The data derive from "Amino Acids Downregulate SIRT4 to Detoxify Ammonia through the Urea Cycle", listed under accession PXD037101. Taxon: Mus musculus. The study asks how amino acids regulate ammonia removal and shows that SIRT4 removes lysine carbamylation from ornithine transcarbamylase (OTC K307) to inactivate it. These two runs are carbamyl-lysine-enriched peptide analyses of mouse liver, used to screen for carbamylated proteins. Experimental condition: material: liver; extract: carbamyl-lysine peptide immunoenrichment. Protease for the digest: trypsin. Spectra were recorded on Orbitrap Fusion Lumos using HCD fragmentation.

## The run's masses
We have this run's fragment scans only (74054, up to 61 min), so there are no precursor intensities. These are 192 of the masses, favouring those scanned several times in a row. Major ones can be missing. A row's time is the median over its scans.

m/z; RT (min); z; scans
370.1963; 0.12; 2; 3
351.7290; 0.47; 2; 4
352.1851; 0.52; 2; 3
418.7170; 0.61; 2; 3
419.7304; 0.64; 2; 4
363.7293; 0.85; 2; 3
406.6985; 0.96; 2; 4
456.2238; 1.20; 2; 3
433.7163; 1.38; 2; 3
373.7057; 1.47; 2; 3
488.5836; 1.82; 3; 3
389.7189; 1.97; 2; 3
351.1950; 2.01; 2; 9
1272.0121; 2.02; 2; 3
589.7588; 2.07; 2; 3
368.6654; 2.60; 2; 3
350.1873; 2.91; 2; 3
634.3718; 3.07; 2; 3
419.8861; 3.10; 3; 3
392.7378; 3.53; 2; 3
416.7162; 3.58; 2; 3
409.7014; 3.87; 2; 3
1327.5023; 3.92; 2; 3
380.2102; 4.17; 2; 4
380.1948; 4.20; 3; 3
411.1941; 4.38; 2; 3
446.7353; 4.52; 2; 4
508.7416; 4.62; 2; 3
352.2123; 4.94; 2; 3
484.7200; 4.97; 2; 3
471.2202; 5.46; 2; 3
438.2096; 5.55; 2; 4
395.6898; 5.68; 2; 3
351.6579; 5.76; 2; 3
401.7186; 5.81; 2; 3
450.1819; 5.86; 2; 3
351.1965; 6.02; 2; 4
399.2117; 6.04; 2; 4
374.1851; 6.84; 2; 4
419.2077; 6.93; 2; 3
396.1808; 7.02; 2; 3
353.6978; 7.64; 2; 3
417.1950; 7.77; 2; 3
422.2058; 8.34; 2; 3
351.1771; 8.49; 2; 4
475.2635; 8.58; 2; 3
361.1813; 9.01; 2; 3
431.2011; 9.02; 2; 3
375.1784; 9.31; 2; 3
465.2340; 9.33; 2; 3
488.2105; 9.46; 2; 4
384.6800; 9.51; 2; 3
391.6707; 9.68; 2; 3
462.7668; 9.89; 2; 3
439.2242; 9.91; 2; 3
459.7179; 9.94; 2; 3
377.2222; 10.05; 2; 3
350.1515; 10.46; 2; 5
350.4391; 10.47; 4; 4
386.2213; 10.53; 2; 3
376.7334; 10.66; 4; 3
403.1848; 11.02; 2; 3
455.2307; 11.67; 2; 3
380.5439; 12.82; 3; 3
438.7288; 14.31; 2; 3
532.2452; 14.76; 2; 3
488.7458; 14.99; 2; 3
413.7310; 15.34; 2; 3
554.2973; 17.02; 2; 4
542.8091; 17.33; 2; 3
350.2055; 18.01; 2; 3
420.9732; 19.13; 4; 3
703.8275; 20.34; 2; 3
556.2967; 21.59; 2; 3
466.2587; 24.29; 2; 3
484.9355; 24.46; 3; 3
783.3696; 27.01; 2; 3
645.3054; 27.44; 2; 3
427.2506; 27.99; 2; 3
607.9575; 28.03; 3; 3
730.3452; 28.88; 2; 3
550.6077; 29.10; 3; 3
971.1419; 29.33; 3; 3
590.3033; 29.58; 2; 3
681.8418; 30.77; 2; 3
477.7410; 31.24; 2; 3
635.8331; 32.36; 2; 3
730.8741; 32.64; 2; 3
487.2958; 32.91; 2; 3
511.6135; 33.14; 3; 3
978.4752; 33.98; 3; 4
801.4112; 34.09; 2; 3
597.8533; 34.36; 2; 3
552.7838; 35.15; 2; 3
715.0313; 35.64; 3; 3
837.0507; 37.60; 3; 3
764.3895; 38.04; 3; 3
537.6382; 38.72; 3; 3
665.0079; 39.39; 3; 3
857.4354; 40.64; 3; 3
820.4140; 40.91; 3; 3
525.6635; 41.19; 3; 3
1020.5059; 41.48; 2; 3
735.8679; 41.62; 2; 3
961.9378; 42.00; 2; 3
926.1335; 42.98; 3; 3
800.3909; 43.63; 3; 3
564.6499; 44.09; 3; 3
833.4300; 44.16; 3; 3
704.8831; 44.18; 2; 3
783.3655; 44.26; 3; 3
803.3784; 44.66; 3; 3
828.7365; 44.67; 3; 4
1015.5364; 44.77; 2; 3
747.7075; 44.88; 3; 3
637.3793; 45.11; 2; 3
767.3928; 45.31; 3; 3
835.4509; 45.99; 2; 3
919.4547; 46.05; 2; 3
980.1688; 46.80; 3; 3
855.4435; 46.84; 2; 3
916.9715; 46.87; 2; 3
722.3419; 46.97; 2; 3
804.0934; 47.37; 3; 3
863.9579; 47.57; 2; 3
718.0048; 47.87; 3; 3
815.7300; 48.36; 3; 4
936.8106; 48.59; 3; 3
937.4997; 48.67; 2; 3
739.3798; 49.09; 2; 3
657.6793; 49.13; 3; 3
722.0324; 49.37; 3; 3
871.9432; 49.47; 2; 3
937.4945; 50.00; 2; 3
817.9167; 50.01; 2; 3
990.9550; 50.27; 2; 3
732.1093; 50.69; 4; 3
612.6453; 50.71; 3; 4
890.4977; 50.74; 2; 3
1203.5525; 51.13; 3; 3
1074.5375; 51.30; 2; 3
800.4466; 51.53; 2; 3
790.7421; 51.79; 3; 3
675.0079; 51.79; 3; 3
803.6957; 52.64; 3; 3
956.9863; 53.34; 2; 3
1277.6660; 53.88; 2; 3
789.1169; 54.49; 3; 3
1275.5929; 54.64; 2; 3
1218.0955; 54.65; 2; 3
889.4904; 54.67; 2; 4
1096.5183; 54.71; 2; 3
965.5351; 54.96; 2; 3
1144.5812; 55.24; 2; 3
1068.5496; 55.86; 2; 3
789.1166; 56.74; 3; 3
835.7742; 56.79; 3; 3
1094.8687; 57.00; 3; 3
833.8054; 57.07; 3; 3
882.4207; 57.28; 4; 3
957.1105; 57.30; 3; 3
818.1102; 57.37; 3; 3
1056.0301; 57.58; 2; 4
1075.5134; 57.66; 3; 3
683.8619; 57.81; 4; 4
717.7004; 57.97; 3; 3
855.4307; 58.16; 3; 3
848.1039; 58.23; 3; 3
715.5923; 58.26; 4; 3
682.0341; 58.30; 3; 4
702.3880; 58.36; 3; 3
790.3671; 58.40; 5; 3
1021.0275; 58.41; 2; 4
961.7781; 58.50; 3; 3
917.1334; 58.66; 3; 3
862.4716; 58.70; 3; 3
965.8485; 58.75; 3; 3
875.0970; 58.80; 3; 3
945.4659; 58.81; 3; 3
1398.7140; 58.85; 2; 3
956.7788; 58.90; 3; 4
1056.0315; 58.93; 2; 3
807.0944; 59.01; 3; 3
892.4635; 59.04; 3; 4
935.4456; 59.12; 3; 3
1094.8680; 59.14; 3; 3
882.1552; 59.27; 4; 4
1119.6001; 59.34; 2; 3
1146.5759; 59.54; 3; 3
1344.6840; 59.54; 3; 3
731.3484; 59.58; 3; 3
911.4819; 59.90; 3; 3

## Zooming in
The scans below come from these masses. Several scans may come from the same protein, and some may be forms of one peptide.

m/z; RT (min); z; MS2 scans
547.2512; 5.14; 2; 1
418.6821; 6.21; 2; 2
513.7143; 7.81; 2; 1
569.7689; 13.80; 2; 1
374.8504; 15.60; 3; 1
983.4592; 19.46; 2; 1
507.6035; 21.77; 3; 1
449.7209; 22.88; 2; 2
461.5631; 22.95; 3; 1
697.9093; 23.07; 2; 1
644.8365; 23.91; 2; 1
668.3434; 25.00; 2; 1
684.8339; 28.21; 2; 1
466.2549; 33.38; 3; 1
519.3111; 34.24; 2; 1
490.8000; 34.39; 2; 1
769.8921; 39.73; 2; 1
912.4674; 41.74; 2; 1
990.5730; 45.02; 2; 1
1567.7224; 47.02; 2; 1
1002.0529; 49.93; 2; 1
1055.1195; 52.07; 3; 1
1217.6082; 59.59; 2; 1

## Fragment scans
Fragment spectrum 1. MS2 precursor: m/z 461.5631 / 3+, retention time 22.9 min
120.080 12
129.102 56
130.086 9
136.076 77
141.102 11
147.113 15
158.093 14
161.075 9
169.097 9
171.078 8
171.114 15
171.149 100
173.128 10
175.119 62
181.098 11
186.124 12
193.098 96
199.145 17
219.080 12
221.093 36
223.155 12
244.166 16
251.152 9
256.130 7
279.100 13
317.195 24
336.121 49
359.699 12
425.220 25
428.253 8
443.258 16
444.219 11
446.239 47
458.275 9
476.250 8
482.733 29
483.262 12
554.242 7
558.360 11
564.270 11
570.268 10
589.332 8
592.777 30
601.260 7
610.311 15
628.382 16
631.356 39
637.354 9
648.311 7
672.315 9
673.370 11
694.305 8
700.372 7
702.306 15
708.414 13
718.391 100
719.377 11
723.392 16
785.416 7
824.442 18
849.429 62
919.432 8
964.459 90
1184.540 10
Matches:
  VVGYDMSK[+57.0215]EAAR | high
From: Sterol carrier protein 2 (Scp2, P32020)
What each peak is: 171.149 a2; 718.391 y6; 193.098 int GY-CO; 964.459 y8; 136.076 Imm-Y; 849.429 y7; 175.119 y1; 336.121 int GYD; 446.239 y4; 631.356 y5; 221.093 int GY; 592.777 y10++; 482.733 y8++; 425.220 y7++; 317.195 y3; 199.145 b2; 158.093 y1-NH3; 279.100 int YD; 359.699 y6++; 219.080 int MS; 564.270 y9++; 1184.540 y10; 919.432 b8-H2O; 700.372 y6-H2O

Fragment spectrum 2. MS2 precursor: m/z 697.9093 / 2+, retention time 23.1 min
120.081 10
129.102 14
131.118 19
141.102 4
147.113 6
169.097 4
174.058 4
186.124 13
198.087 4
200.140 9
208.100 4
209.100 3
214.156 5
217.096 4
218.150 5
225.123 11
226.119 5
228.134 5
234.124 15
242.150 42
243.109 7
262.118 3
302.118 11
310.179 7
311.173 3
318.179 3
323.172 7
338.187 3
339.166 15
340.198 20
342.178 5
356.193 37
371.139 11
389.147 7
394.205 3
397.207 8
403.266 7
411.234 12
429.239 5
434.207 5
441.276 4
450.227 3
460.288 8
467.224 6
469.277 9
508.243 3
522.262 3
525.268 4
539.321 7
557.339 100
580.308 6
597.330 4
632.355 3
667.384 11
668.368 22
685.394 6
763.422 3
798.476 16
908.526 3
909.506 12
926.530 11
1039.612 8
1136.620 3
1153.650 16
Matches:
  LQNLQLQPGK[+57.0215]AK | high
From: Sterol carrier protein 2 (Scp2, P32020)
What each peak is: 557.339 y5; 242.150 b2; 356.193 b3; 668.368 y6-NH3; 340.198 int PGK[+57.0215]; 798.476 y7; 1153.650 y10; 339.166 b3-NH3; 129.102 y1-H2O; 411.234 int PGK[+57.0215]A; 909.506 y8-NH3; 926.530 y8; 225.123 b2-NH3; 200.140 y2-H2O; 469.277 b4; 1039.612 y9; 460.288 y4; 243.109 int QN; 403.266 y3; 147.113 y1; 685.394 y6; 580.308 b5-NH3; 228.134 int NL; 214.156 a2; 218.150 y2; 226.119 int QP; 597.330 b5; 338.187 b3-H2O

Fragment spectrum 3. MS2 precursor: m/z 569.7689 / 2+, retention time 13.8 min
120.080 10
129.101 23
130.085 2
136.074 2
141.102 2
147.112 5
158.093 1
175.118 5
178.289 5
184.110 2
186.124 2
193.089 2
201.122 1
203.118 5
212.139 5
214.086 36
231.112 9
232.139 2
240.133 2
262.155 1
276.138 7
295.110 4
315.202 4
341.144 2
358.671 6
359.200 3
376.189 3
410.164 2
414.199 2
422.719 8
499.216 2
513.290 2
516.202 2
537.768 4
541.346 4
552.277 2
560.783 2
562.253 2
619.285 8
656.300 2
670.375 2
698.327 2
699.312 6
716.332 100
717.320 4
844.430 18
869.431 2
Matches:
  FM[+15.9949]KPGGENSR | very high
From: Sterol carrier protein 2 (Scp2, P32020)
What each peak is: 716.332 y7; 844.430 y8; 120.080 Imm-F; 231.112 b2-CH4SO; 422.719 y8++; 619.285 y6; 276.138 int M[+15.9949]K; 358.671 y7++; 699.312 y7-NH3; 175.118 y1; 295.110 b2; 537.768 p-CH4SO++; 376.189 y3; 341.144 int PGGE; 698.327 y7-H2O; 414.199 y8-NH3++; 562.253 y5; 262.155 y2; 158.093 y1-NH3

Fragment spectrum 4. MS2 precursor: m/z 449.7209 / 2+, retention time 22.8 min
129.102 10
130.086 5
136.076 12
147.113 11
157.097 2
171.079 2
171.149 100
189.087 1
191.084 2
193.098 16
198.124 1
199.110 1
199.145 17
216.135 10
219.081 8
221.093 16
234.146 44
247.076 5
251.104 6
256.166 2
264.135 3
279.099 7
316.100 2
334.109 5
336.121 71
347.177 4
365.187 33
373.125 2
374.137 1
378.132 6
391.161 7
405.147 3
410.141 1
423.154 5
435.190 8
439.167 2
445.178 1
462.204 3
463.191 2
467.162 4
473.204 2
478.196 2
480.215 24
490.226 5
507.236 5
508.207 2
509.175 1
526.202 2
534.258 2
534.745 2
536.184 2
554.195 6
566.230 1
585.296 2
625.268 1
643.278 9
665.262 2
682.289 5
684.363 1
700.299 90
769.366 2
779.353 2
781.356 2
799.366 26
Against scan 1, this peptide measures about 484.24 Da lighter. The peaks in common include scan 1's b2. Shifted by that mass: scan 1's y5 to 147.113 (y1 here), y6 to 234.146 (y2 here), y7 to 365.187 (y3 here), y8 to 480.215 (y4 here), y10 to 700.299 (y6 here).
Matches:
  VVGYDMSK | very high
From: Sterol carrier protein 2 (Scp2, P32020)
What each peak is: 171.149 a2; 700.299 y6; 336.121 int GYD; 234.146 y2; 365.187 y3; 799.366 y7; 480.215 y4; 199.145 b2; 221.093 int GY; 193.098 int GY-CO; 136.076 Imm-Y; 147.113 y1; 129.102 y1-H2O; 216.135 y2-H2O; 643.278 y5; 435.190 int VGYD; 219.081 int MS; 279.099 int YD; 251.104 int YD-CO; 130.086 y1-NH3; 682.289 y6-H2O; 334.109 int DMS; 247.076 int DM; 467.162 int GYDM; 347.177 y3-H2O; 462.204 y4-H2O; 463.191 y4-NH3; 534.258 b5; 157.097 int VG; 781.356 y7-H2O; 256.166 b3; 191.084 int MS-CO; 625.268 y5-H2O; 410.141 int YDM

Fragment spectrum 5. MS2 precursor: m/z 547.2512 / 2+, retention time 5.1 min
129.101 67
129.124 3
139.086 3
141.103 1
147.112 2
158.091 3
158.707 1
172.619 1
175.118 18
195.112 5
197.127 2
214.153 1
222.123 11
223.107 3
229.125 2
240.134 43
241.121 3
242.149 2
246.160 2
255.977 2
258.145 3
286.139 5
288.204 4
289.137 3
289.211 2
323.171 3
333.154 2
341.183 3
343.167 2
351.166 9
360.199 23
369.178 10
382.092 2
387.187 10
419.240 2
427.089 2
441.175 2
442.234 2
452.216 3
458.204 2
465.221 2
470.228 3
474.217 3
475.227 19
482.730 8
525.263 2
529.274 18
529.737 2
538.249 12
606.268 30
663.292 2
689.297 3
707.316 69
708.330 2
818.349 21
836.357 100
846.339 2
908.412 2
Matches:
  EKETMDNAR | very high
From: Macrophage mannose receptor 1 (Mrc1, Q61830)
What each peak is: 836.357 y7; 707.316 y6; 240.134 b2-H2O; 606.268 y5; 360.199 y3; 818.349 y7-H2O; 475.227 y4; 175.118 y1; 538.249 p-H2O++; 369.178 b3-H2O; 387.187 b3; 482.730 y8++; 258.145 b2; 689.297 y6-H2O; 158.091 y1-NH3; 470.228 b4-H2O; 241.121 b2-NH3; 474.217 y8-NH3++; 458.204 y4-NH3

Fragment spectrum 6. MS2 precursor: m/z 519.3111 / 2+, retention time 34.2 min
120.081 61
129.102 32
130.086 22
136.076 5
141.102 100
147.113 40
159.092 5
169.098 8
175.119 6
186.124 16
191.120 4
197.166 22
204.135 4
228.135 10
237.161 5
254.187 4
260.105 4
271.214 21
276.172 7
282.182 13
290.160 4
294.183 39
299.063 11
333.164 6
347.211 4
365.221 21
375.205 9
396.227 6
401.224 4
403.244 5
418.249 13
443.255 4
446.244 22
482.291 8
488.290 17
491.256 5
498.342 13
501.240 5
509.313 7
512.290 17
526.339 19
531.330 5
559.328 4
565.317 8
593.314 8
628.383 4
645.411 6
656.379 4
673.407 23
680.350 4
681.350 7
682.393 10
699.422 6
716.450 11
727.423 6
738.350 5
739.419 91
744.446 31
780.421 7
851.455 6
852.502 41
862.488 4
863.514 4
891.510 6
Matches:
  K[+57.0215]IGGIFAFK | moderate
  [+57.0215]-KIGGIFAFK | very low
These differ only in where the modification sits.
From: Sterol carrier protein 2 (Scp2, P32020)
What each peak is for the first candidate: 739.419 y7; 120.081 Imm-F; 852.502 y8; 147.113 y1; 294.183 y2; 129.102 y1-H2O; 744.446 b7; 673.407 b6; 130.086 y1-NH3; 365.221 y3; 271.214 a2; 526.339 b5; 512.290 y4; 282.182 b2-NH3; 498.342 a5; 716.450 a7; 228.135 int IGG; 682.393 y6; 375.205 int GGIF; 509.313 b5-NH3; 276.172 y2-H2O; 645.411 a6; 727.423 b7-NH3; 891.510 b8; 396.227 b4-NH3; 656.379 b6-NH3; 863.514 a8; 347.211 y3-H2O

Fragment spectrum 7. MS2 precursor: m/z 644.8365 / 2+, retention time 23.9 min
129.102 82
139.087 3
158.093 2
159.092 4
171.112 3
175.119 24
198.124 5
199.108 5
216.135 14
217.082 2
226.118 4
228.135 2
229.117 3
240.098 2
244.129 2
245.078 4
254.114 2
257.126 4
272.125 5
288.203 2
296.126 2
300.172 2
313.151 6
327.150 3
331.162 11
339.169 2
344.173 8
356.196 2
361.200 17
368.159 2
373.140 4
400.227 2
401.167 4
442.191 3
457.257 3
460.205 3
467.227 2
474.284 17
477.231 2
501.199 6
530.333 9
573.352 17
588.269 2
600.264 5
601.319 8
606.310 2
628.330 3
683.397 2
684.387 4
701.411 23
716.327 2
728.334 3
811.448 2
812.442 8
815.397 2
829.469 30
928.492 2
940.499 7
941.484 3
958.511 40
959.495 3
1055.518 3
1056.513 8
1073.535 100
Matches:
  SKDEQQVIWR | very high
From: Macrophage mannose receptor 1 (Mrc1, Q61830)
What each peak is: 1073.535 y8; 958.511 y7; 829.469 y6; 175.119 y1; 701.411 y5; 361.200 y2; 474.284 y3; 573.352 y4; 216.135 b2; 331.162 b3; 344.173 y2-NH3; 812.442 y6-NH3; 1056.513 y8-NH3; 601.319 y9++; 940.499 y7-H2O; 501.199 int DEQQ; 313.151 b3-H2O; 199.108 b2-NH3; 198.124 b2-H2O; 684.387 y5-NH3; 159.092 Imm-W; 245.078 int DE; 257.126 int QQ; 1055.518 y8-H2O; 941.484 y7-NH3; 442.191 b4-H2O; 460.205 b4; 457.257 y3-NH3; 158.093 y1-NH3; 217.082 int DE-CO; 356.196 int QQV; 588.269 b5; 716.327 b6; 228.135 int QV; 815.397 b7; 300.172 int IW; 244.129 int KD

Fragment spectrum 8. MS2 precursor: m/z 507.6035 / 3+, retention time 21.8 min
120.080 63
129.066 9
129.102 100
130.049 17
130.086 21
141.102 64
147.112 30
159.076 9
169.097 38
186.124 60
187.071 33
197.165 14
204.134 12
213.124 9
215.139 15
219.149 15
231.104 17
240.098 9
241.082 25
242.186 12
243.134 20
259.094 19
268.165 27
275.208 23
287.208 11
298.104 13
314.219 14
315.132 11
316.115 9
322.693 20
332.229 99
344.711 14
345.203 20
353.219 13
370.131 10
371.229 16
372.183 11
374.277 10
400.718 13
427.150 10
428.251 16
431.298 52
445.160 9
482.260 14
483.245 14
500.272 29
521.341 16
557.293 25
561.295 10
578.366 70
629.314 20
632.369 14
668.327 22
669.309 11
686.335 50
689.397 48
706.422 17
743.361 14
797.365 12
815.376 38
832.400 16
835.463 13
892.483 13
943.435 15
Matches:
  KLEEEGEQFVK[+57.0215]K | moderate
From: Sterol carrier protein 2 (Scp2, P32020), if the peptide is right
What each peak is: 129.102 y1-H2O; 332.229 y2; 578.366 y4; 120.080 Imm-F; 431.298 y3; 686.335 b6; 689.397 y5-NH3; 815.376 b7; 187.071 int EG; 147.112 y1; 500.272 b4; 241.082 int EE-H2O; 668.327 b6-H2O; 130.086 y1-NH3; 243.134 int LE; 629.314 b5; 345.203 y5-NH3++; 259.094 int EE; 706.422 y5; 371.229 b3; 215.139 int LE-CO; 943.435 b8; 314.219 y2-H2O; 483.245 b4-NH3; 482.260 b4-H2O; 298.104 int EEG-H2O; 892.483 y7; 353.219 b3-H2O; 835.463 y6; 797.365 b7-H2O; 242.186 b2; 315.132 int GEQ; 669.309 b6-NH3; 316.115 int EEG; 159.076 int EG-CO

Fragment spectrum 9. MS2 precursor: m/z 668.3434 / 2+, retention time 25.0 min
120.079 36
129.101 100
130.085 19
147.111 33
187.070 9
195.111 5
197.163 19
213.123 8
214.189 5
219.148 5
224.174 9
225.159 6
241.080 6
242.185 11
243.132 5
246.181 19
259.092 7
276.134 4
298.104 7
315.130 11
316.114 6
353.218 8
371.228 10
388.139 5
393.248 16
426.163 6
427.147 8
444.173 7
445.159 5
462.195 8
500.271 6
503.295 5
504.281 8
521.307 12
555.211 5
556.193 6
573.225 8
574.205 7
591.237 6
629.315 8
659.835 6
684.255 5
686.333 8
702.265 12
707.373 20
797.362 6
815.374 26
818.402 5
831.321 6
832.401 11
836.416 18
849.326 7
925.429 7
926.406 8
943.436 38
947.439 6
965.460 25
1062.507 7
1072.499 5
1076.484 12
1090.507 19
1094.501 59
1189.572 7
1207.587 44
Matches:
  KLEEEGEQFVK | very high
From: Sterol carrier protein 2 (Scp2, P32020)
What each peak is: 129.101 y1-H2O; 1094.501 y9; 1207.587 y10; 943.436 b8; 120.079 Imm-F; 147.111 y1; 815.374 b7; 965.460 y8; 707.373 y6; 1090.507 b9; 246.181 y2; 130.085 y1-NH3; 836.416 y7; 393.248 y3; 1076.484 y9-H2O; 521.307 y4; 315.130 int GEQ; 242.185 b2; 371.228 b3; 224.174 b2-H2O; 187.070 int EG; 353.218 b3-H2O; 926.406 b8-NH3; 629.315 b5; 504.281 y4-NH3; 462.195 int GEQF; 686.333 b6; 1062.507 a9; 1189.572 b10; 298.104 int EEG-H2O; 444.173 int EGEQ; 925.429 b8-H2O; 259.092 int EE; 659.835 p-NH3++; 241.080 int EE-H2O; 225.159 b2-NH3; 500.271 b4; 797.362 b7-H2O; 316.114 int EEG; 947.439 y8-H2O; 243.132 int LE; 214.189 a2; 818.402 y7-H2O; 1072.499 b9-H2O; 503.295 y4-H2O; 445.159 int EEEG; 276.134 int QF

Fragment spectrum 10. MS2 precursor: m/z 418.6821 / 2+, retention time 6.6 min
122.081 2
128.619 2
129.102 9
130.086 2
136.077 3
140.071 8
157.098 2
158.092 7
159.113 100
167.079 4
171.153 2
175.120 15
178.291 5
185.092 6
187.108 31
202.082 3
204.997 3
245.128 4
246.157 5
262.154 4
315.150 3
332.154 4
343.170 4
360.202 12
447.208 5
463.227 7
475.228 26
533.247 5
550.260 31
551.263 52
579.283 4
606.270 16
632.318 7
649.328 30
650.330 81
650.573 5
Compared with scan 5, this peptide measures about 257.14 Da lighter. Recurring here: that scan's y1, y3, y4 and y5.
Matches:
  ETMDNAR | very high
From: Macrophage mannose receptor 1 (Mrc1, Q61830)
What each peak is: 475.228 y4; 606.270 y5; 175.120 y1; 360.202 y3; 158.092 y1-NH3; 246.157 y2; 343.170 y3-NH3

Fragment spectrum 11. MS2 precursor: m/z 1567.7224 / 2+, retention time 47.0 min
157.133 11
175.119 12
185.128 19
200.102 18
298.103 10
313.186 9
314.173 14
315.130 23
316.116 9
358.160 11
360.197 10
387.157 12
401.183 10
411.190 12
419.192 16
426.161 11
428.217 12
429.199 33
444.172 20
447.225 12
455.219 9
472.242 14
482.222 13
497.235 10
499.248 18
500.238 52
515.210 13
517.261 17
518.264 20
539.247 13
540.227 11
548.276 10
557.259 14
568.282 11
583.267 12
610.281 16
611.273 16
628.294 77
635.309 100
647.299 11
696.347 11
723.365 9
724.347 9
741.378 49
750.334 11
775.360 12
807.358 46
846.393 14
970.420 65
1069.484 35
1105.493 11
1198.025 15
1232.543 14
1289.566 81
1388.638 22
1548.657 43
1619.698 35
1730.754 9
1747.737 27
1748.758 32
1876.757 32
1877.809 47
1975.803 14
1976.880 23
Matches:
  ALEDAQIPYSAVEQAC[+57.0215]VGYVYGDSTSGQR | very high
From: Sterol carrier protein 2 (Scp2, P32020)
What each peak is: 635.309 y6; 1289.566 y12; 628.294 b6; 970.420 y9; 500.238 b5; 741.378 b7; 807.358 y8; 1548.657 y14; 1619.698 y15; 1069.484 y10; 429.199 b4; 1747.737 y16; 315.130 int DAQ; 1388.638 y13; 444.172 int EDAQ; 185.128 b2; 200.102 int AQ; 611.273 b6-NH3; 610.281 b6-H2O; 419.192 int PYSA; 1232.543 y11; 472.242 a5; 314.173 b3; 482.222 b5-H2O; 447.225 y4; 175.119 y1; 411.190 b4-H2O; 647.299 int PYSAVE; 157.133 a2; 358.160 int LED; 750.334 y7; 548.276 y5; 360.197 y3; 724.347 b7-NH3; 1730.754 y16-NH3; 723.365 b7-H2O; 313.186 int AQI

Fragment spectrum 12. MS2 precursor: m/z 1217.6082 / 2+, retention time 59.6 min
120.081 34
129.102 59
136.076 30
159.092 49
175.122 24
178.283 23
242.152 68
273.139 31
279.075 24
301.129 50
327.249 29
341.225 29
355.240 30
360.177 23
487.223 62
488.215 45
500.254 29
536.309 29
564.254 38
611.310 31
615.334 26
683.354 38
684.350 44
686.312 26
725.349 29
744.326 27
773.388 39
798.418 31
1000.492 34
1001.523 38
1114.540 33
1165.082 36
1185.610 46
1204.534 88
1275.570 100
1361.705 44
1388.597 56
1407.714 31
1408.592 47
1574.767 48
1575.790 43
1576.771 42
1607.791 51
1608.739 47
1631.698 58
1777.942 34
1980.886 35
Matches: unassigned

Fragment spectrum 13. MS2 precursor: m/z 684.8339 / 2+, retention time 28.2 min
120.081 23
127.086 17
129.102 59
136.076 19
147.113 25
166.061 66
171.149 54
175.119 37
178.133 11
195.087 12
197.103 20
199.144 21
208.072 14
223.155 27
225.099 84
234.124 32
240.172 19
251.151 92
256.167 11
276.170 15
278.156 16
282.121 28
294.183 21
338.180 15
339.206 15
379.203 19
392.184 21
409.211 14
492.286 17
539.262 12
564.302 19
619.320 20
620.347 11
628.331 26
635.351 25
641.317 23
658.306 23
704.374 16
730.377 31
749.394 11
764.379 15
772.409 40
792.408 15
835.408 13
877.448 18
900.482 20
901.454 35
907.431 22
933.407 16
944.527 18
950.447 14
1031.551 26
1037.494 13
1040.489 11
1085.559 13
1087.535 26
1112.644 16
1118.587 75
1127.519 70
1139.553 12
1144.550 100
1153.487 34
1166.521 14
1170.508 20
Matches:
  VVGYDMSK[+43.0058]EAAR | low
From: Sterol carrier protein 2 (Scp2, P32020), if the peptide is right
What each peak is: 171.149 a2; 175.119 y1; 1153.487 y10-NH3; 199.144 b2; 1170.508 y10; 136.076 Imm-Y; 704.374 y6; 933.407 y8-NH3; 950.447 y8; 835.408 y7; 256.167 b3

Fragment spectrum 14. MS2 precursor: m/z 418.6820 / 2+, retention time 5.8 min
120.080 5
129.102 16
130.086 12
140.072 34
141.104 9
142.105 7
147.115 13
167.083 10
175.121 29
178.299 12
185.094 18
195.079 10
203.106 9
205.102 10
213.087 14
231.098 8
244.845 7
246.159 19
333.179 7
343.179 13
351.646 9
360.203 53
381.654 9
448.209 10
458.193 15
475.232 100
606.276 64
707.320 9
Same precursor as scan 10. The peaks in common include scan 10's y1, y2, y3, y4 and y5.
Matches:
  ETMDNAR | very high
From: Macrophage mannose receptor 1 (Mrc1, Q61830)
What each peak is: 475.232 y4; 606.276 y5; 360.203 y3; 175.121 y1; 246.159 y2; 213.087 b2-H2O; 343.179 y3-NH3; 707.320 y6; 203.106 a2; 231.098 b2

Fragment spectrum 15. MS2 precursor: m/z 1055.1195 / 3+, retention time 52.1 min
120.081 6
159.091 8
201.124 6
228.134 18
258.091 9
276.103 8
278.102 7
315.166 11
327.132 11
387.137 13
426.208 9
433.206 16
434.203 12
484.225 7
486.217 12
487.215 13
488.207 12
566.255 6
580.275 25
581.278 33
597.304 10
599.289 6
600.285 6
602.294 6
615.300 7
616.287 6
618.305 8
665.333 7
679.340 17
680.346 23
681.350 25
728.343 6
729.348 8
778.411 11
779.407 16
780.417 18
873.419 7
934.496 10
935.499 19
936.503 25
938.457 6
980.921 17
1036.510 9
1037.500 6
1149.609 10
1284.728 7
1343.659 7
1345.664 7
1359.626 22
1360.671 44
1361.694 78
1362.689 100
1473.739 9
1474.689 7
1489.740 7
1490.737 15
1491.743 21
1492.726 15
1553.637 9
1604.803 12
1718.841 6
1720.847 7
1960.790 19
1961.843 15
Matches:
  C[+57.0215]PESEQTAWIPFYGHC[+57.0215]YYFESSFTR via the M+1 peak | moderate
From: Macrophage mannose receptor 1 (Mrc1, Q61830), if the peptide is right
What each peak is: 581.278 y5-NH3 iso1; 580.275 y5-NH3; 980.921 y15++; 387.137 b3; 597.304 y5; 258.091 b2; 1553.637 y12; 159.091 Imm-W; 873.419 y7; 120.081 Imm-F; 600.285 y9++

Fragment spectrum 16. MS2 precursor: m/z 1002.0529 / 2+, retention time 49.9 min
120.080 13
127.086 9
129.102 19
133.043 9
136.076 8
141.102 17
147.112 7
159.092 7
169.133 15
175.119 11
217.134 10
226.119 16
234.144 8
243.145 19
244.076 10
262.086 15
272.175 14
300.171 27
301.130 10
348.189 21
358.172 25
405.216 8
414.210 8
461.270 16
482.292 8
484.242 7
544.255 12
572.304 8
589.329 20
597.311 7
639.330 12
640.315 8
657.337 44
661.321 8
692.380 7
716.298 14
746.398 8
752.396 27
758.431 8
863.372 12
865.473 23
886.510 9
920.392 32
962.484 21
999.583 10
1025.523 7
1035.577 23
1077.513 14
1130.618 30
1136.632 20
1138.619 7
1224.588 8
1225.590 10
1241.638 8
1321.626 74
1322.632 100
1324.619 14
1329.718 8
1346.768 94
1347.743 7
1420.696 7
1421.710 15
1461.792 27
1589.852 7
Matches:
  LWNKDPLTGILYQINSK | very high
From: Macrophage mannose receptor 1 (Mrc1, Q61830)
What each peak is: 1346.768 y12; 657.337 b5; 752.396 y6; 1461.792 y13; 300.171 b2; 358.172 int NKD; 1035.577 y9; 865.473 y7; 348.189 y3; 1136.632 y10; 589.329 y5; 129.102 y1-H2O; 243.145 int NK; 461.270 y4; 272.175 a2; 639.330 b5-H2O; 301.130 int WN; 234.144 y2; 136.076 Imm-Y; 1329.718 y12-NH3; 414.210 b3; 572.304 y5-NH3; 405.216 int LYQ; 640.315 b5-NH3; 159.092 Imm-W; 1025.523 b9; 1138.619 b10; 147.112 y1

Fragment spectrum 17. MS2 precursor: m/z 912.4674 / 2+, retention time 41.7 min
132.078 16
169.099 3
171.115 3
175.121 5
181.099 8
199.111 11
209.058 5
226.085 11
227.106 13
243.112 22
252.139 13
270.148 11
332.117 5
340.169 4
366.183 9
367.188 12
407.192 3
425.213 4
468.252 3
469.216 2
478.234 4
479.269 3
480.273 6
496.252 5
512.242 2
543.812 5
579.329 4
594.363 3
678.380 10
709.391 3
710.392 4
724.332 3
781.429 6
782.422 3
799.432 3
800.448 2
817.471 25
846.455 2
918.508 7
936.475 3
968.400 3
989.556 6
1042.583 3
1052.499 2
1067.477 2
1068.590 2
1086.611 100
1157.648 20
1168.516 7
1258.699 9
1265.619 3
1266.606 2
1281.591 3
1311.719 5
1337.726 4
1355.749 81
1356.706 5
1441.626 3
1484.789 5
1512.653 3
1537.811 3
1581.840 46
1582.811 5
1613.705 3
Matches:
  NQPEPTAPATPMTSLLR | very high
From: Sodium- and chloride-dependent GABA transporter 2 (Slc6a13, P31649)
What each peak is: 1086.611 y10; 1355.749 y13; 1581.840 y15; 817.471 y7; 243.112 b2; 1157.648 y11; 252.139 int PTA-H2O; 227.106 int PE; 199.111 int PT; 226.085 b2-NH3; 270.148 int PTA; 678.380 y13++; 1258.699 y12; 181.099 int PT-H2O; 989.556 y9; 1484.789 y14; 175.121 y1; 543.812 y10++; 340.169 b3; 579.329 y11++; 782.422 y15-H2O++; 171.115 int PT-CO; 169.099 int AP; 846.455 y16-H2O++; 1068.590 y10-H2O; 800.448 y7-NH3

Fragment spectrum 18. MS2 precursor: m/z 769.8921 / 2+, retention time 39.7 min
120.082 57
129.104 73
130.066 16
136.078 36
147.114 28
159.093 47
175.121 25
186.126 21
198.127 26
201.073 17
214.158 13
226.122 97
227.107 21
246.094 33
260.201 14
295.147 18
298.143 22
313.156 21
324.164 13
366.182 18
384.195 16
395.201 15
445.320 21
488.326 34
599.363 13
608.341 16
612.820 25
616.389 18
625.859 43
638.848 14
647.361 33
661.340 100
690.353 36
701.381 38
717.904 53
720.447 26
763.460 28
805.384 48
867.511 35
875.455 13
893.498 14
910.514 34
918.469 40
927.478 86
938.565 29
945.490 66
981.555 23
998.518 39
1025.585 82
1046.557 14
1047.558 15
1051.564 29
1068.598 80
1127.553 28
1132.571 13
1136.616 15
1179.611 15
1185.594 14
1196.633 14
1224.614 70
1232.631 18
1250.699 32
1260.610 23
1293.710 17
Matches:
  MNPQSAFFQGK[+43.0058]LK | high
From: Sterol carrier protein 2 (Scp2, P32020)
What each peak is: 1068.598 y9; 129.104 y1-H2O; 120.082 Imm-F; 910.514 y7; 488.326 y4; 246.094 b2; 647.361 y11++; 1051.564 y9-NH3; 147.114 y1; 763.460 y6; 981.555 y8; 313.156 int PQS; 295.147 int PQS-H2O; 616.389 y5; 1293.710 y11; 384.195 int PQSA; 1179.611 y10-NH3; 260.201 y2; 893.498 y7-NH3; 638.848 y11-NH3++; 599.363 y5-NH3

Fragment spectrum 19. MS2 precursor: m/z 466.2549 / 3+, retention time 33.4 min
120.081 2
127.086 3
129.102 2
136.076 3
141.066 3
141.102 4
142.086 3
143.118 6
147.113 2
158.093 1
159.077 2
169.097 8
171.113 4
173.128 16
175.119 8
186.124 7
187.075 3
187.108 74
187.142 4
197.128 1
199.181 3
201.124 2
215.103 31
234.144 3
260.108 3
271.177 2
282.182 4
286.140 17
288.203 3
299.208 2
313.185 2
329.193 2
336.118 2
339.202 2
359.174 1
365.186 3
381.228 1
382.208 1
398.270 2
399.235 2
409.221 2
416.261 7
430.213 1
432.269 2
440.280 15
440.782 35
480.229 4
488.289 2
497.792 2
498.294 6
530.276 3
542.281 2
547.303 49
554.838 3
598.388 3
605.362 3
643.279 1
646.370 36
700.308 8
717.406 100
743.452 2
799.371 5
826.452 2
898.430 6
Relative to scan 4, the neutral mass is about 498.32 Da heavier. Recurring here: scan 4's y1, y2, y3, y5, y6 and y7.
Matches:
  SIIK[+57.0215]VVGYDMSK | high
From: Sterol carrier protein 2 (Scp2, P32020)
What each peak is: 646.370 y11-H2O++; 173.128 a2; 700.308 y6; 898.430 y8; 799.371 y7; 598.388 b5; 234.144 y2; 136.076 Imm-Y; 365.186 y3; 201.124 b2; 542.281 y9++; 147.113 y1; 129.102 y1-H2O; 643.279 y5

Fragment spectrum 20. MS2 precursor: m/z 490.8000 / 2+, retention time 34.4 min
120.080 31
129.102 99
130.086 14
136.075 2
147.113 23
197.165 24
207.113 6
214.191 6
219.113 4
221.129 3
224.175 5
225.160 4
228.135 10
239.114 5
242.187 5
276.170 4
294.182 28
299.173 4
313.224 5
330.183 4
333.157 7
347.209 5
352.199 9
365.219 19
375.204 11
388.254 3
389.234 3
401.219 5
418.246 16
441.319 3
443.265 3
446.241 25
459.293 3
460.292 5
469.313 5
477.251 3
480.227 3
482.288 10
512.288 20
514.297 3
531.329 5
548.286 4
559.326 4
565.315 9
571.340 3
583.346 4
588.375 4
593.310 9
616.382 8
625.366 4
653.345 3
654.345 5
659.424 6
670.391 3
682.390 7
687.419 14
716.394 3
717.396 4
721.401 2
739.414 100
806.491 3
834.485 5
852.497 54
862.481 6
Matches:
  KIGGIFAFK | very high
From: Sterol carrier protein 2 (Scp2, P32020)
What each peak is: 739.414 y7; 129.102 y1-H2O; 852.497 y8; 120.080 Imm-F; 294.182 y2; 147.113 y1; 512.288 y4; 365.219 y3; 687.419 b7; 130.086 y1-NH3; 375.204 int GGIF; 228.135 int IGG; 482.288 p-NH3++; 616.382 b6; 682.390 y6; 214.191 a2; 659.424 a7; 347.209 y3-H2O; 834.485 b8; 469.313 b5; 242.187 b2; 224.175 b2-H2O; 625.366 y5; 276.170 y2-H2O; 219.113 int FA; 225.160 b2-NH3; 670.391 b7-NH3; 806.491 a8; 441.319 a5
Probable second peptide in the scan: THLPGFVEQAGALK, charge 3, m/z 489.94; its peaks: 239.114 b2; 352.199 b3; 388.254 y4; 459.293 y5; 653.345 b6; 716.394 y7

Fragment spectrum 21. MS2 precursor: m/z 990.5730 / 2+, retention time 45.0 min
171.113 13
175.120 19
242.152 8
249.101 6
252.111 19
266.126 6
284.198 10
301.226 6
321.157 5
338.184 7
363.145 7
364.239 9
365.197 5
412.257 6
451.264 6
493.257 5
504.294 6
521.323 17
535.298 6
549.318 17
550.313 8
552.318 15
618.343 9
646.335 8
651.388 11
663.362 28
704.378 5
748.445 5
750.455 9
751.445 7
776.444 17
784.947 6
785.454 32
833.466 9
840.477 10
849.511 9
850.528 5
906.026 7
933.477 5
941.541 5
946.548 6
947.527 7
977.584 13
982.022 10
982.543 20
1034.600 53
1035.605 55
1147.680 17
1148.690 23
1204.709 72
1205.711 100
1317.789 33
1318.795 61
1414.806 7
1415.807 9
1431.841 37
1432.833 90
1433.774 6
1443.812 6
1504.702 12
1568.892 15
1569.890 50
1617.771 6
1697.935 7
Matches:
  VALQHNLGLGGAVVVTLYR | very high
From: Sterol carrier protein 2 (Scp2, P32020)
What each peak is: 1205.711 y12 iso1; 1204.709 y12; 1035.605 y10 iso1; 1034.600 y10; 1431.841 y14; 1317.789 y13; 663.362 b6; 1148.690 y11 iso1; 252.111 int HN; 175.120 y1; 776.444 b7; 1147.680 y11; 549.318 b5; 521.323 a5; 1568.892 y15; 552.318 y4; 977.584 y9; 171.113 b2; 651.388 y5; 840.477 y16-NH3++; 284.198 b3; 833.466 b8; 849.511 y7; 750.455 y6; 1415.807 y14-NH3 iso1; 242.152 int LQ; 646.335 b6-NH3; 1414.806 y14-NH3; 338.184 y2; 784.947 y15++; 946.548 b9; 451.264 y3; 535.298 y4-NH3; 266.126 int QH; 412.257 b4; 748.445 a7; 493.257 int LQHN; 321.157 y2-NH3; 365.197 int HNL

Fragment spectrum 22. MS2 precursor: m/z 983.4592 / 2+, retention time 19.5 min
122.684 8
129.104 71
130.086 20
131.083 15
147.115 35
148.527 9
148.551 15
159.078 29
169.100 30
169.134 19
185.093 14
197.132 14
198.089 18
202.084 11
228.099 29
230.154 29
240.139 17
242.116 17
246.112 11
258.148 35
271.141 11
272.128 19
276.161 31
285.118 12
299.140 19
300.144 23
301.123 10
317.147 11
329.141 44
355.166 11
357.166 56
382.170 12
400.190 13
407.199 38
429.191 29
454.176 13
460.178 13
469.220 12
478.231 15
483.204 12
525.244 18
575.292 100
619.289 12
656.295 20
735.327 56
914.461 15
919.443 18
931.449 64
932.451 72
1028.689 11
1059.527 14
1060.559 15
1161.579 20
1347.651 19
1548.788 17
Matches:
  ASGTTSNGETKPVC[+57.0215]PAMEK via the M+1 peak | very high
From: Sodium- and chloride-dependent GABA transporter 2 (Slc6a13, P31649)
What each peak is: 575.292 y5; 932.451 y8 iso1; 129.104 y1-H2O; 931.449 y8; 357.166 int PVC[+57.0215]; 735.327 y6; 407.199 y3; 147.115 y1; 258.148 y2-H2O; 276.161 y2; 228.099 int SGT-H2O; 159.078 b2; 130.086 y1-NH3; 656.295 int PVC[+57.0215]PAM; 299.140 b4-H2O; 198.089 b3-H2O; 478.231 y4; 131.083 a2; 1059.527 y9; 400.190 b5-H2O; 317.147 b4; 246.112 int SGT

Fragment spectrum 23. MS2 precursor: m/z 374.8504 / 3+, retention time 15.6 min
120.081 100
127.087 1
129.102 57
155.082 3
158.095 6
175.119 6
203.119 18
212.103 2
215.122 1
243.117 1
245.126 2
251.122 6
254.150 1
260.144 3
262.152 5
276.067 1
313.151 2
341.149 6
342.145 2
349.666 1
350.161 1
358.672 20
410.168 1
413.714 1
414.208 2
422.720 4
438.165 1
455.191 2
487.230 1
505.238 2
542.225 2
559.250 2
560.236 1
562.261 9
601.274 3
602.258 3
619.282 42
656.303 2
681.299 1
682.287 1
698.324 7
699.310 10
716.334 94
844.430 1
Relative to scan 3, the neutral mass is about 15.99 Da lighter. The peaks in common include that scan's y1, y2, y5, y6, y7, y7++, y8 and y8++.
Matches:
  FMKPGGENSR | very high
From: Sterol carrier protein 2 (Scp2, P32020)
What each peak is: 120.081 Imm-F; 716.334 y7; 619.282 y6; 358.672 y7++; 699.310 y7-NH3; 562.261 y5; 698.324 y7-H2O; 175.119 y1; 341.149 int PGGE; 251.122 a2; 158.095 y1-NH3; 262.152 y2; 422.720 y8++; 602.258 y6-NH3; 155.082 int PG; 260.144 int MK; 505.238 y4; 212.103 int PGG; 245.126 y2-NH3; 455.191 int PGGEN; 542.225 int PGGENS; 414.208 y8-NH3++; 127.087 int PG-CO; 413.714 y8-H2O++; 487.230 y4-H2O; 349.666 y7-H2O++; 350.161 y7-NH3++; 844.430 y8

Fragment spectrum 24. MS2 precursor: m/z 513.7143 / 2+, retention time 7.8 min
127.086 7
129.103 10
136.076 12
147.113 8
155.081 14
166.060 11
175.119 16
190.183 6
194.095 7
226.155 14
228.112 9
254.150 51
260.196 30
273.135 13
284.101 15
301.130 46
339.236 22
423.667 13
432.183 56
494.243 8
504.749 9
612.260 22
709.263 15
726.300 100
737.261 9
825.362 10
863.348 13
Matches:
  YHNNC[+57.0215]YR | very high
From: Sodium- and chloride-dependent GABA transporter 2 (Slc6a13, P31649) (or a close relative)
What each peak is: 726.300 y5; 432.183 y6++; 301.130 b2; 612.260 y4; 175.119 y1; 423.667 y6-NH3++; 273.135 a2; 136.076 Imm-Y

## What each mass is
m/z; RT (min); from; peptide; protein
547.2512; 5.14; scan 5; EKETMDNAR; Mrc1
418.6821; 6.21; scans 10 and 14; ETMDNAR; Mrc1
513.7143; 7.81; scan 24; YHNNC[+57.0215]YR; Slc6a13 (or a close relative)
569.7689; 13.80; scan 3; FM[+15.9949]KPGGENSR; Scp2
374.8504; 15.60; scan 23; FMKPGGENSR; Scp2
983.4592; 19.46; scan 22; ASGTTSNGETKPVC[+57.0215]PAMEK via the M+1 peak; Slc6a13
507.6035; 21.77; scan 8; KLEEEGEQFVK[+57.0215]K (uncertain); Scp2, if the peptide is right
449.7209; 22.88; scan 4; VVGYDMSK; Scp2
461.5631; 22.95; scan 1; VVGYDMSK[+57.0215]EAAR; Scp2
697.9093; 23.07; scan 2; LQNLQLQPGK[+57.0215]AK; Scp2
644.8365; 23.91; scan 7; SKDEQQVIWR; Mrc1
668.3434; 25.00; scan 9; KLEEEGEQFVK; Scp2
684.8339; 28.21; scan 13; VVGYDMSK[+43.0058]EAAR (only a guess); Scp2, if the peptide is right
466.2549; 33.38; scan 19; SIIK[+57.0215]VVGYDMSK; Scp2
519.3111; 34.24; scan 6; K[+57.0215]IGGIFAFK (site uncertain); Scp2
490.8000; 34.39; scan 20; KIGGIFAFK; Scp2
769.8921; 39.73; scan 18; MNPQSAFFQGK[+43.0058]LK; Scp2
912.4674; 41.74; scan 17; NQPEPTAPATPMTSLLR; Slc6a13
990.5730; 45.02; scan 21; VALQHNLGLGGAVVVTLYR; Scp2
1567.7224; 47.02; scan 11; ALEDAQIPYSAVEQAC[+57.0215]VGYVYGDSTSGQR; Scp2
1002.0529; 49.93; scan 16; LWNKDPLTGILYQINSK; Mrc1
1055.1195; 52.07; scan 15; C[+57.0215]PESEQTAWIPFYGHC[+57.0215]YYFESSFTR via the M+1 peak (uncertain); Mrc1, if the peptide is right
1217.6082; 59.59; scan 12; unassigned; -

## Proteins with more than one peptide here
- Scans 1, 2, 3, 4, 6, 9, 11, 18, 19, 20, 21 and 23: 10 peptides of Sterol carrier protein 2 (Scp2, P32020). These scans cover residues 24-33, 46-74, 271-286, 386-404, 443-462, 512-524 and 535-546 of its 547 residues. Scans 8 and 13 may belong here too.
- Scans 5, 7, 10, 14 and 16: 4 peptides of Macrophage mannose receptor 1 (Mrc1, Q61830). These scans cover residues 219-235, 692-701 and 817-825 of its 1456 residues. Scan 15 may belong here too.
- Scans 17, 22 and 24: 3 peptides of Sodium- and chloride-dependent GABA transporter 2 (Slc6a13, P31649). These scans cover residues 5-23, 306-312 and 578-594 of its 602 residues. 1 of the peptides could also come from a close relative.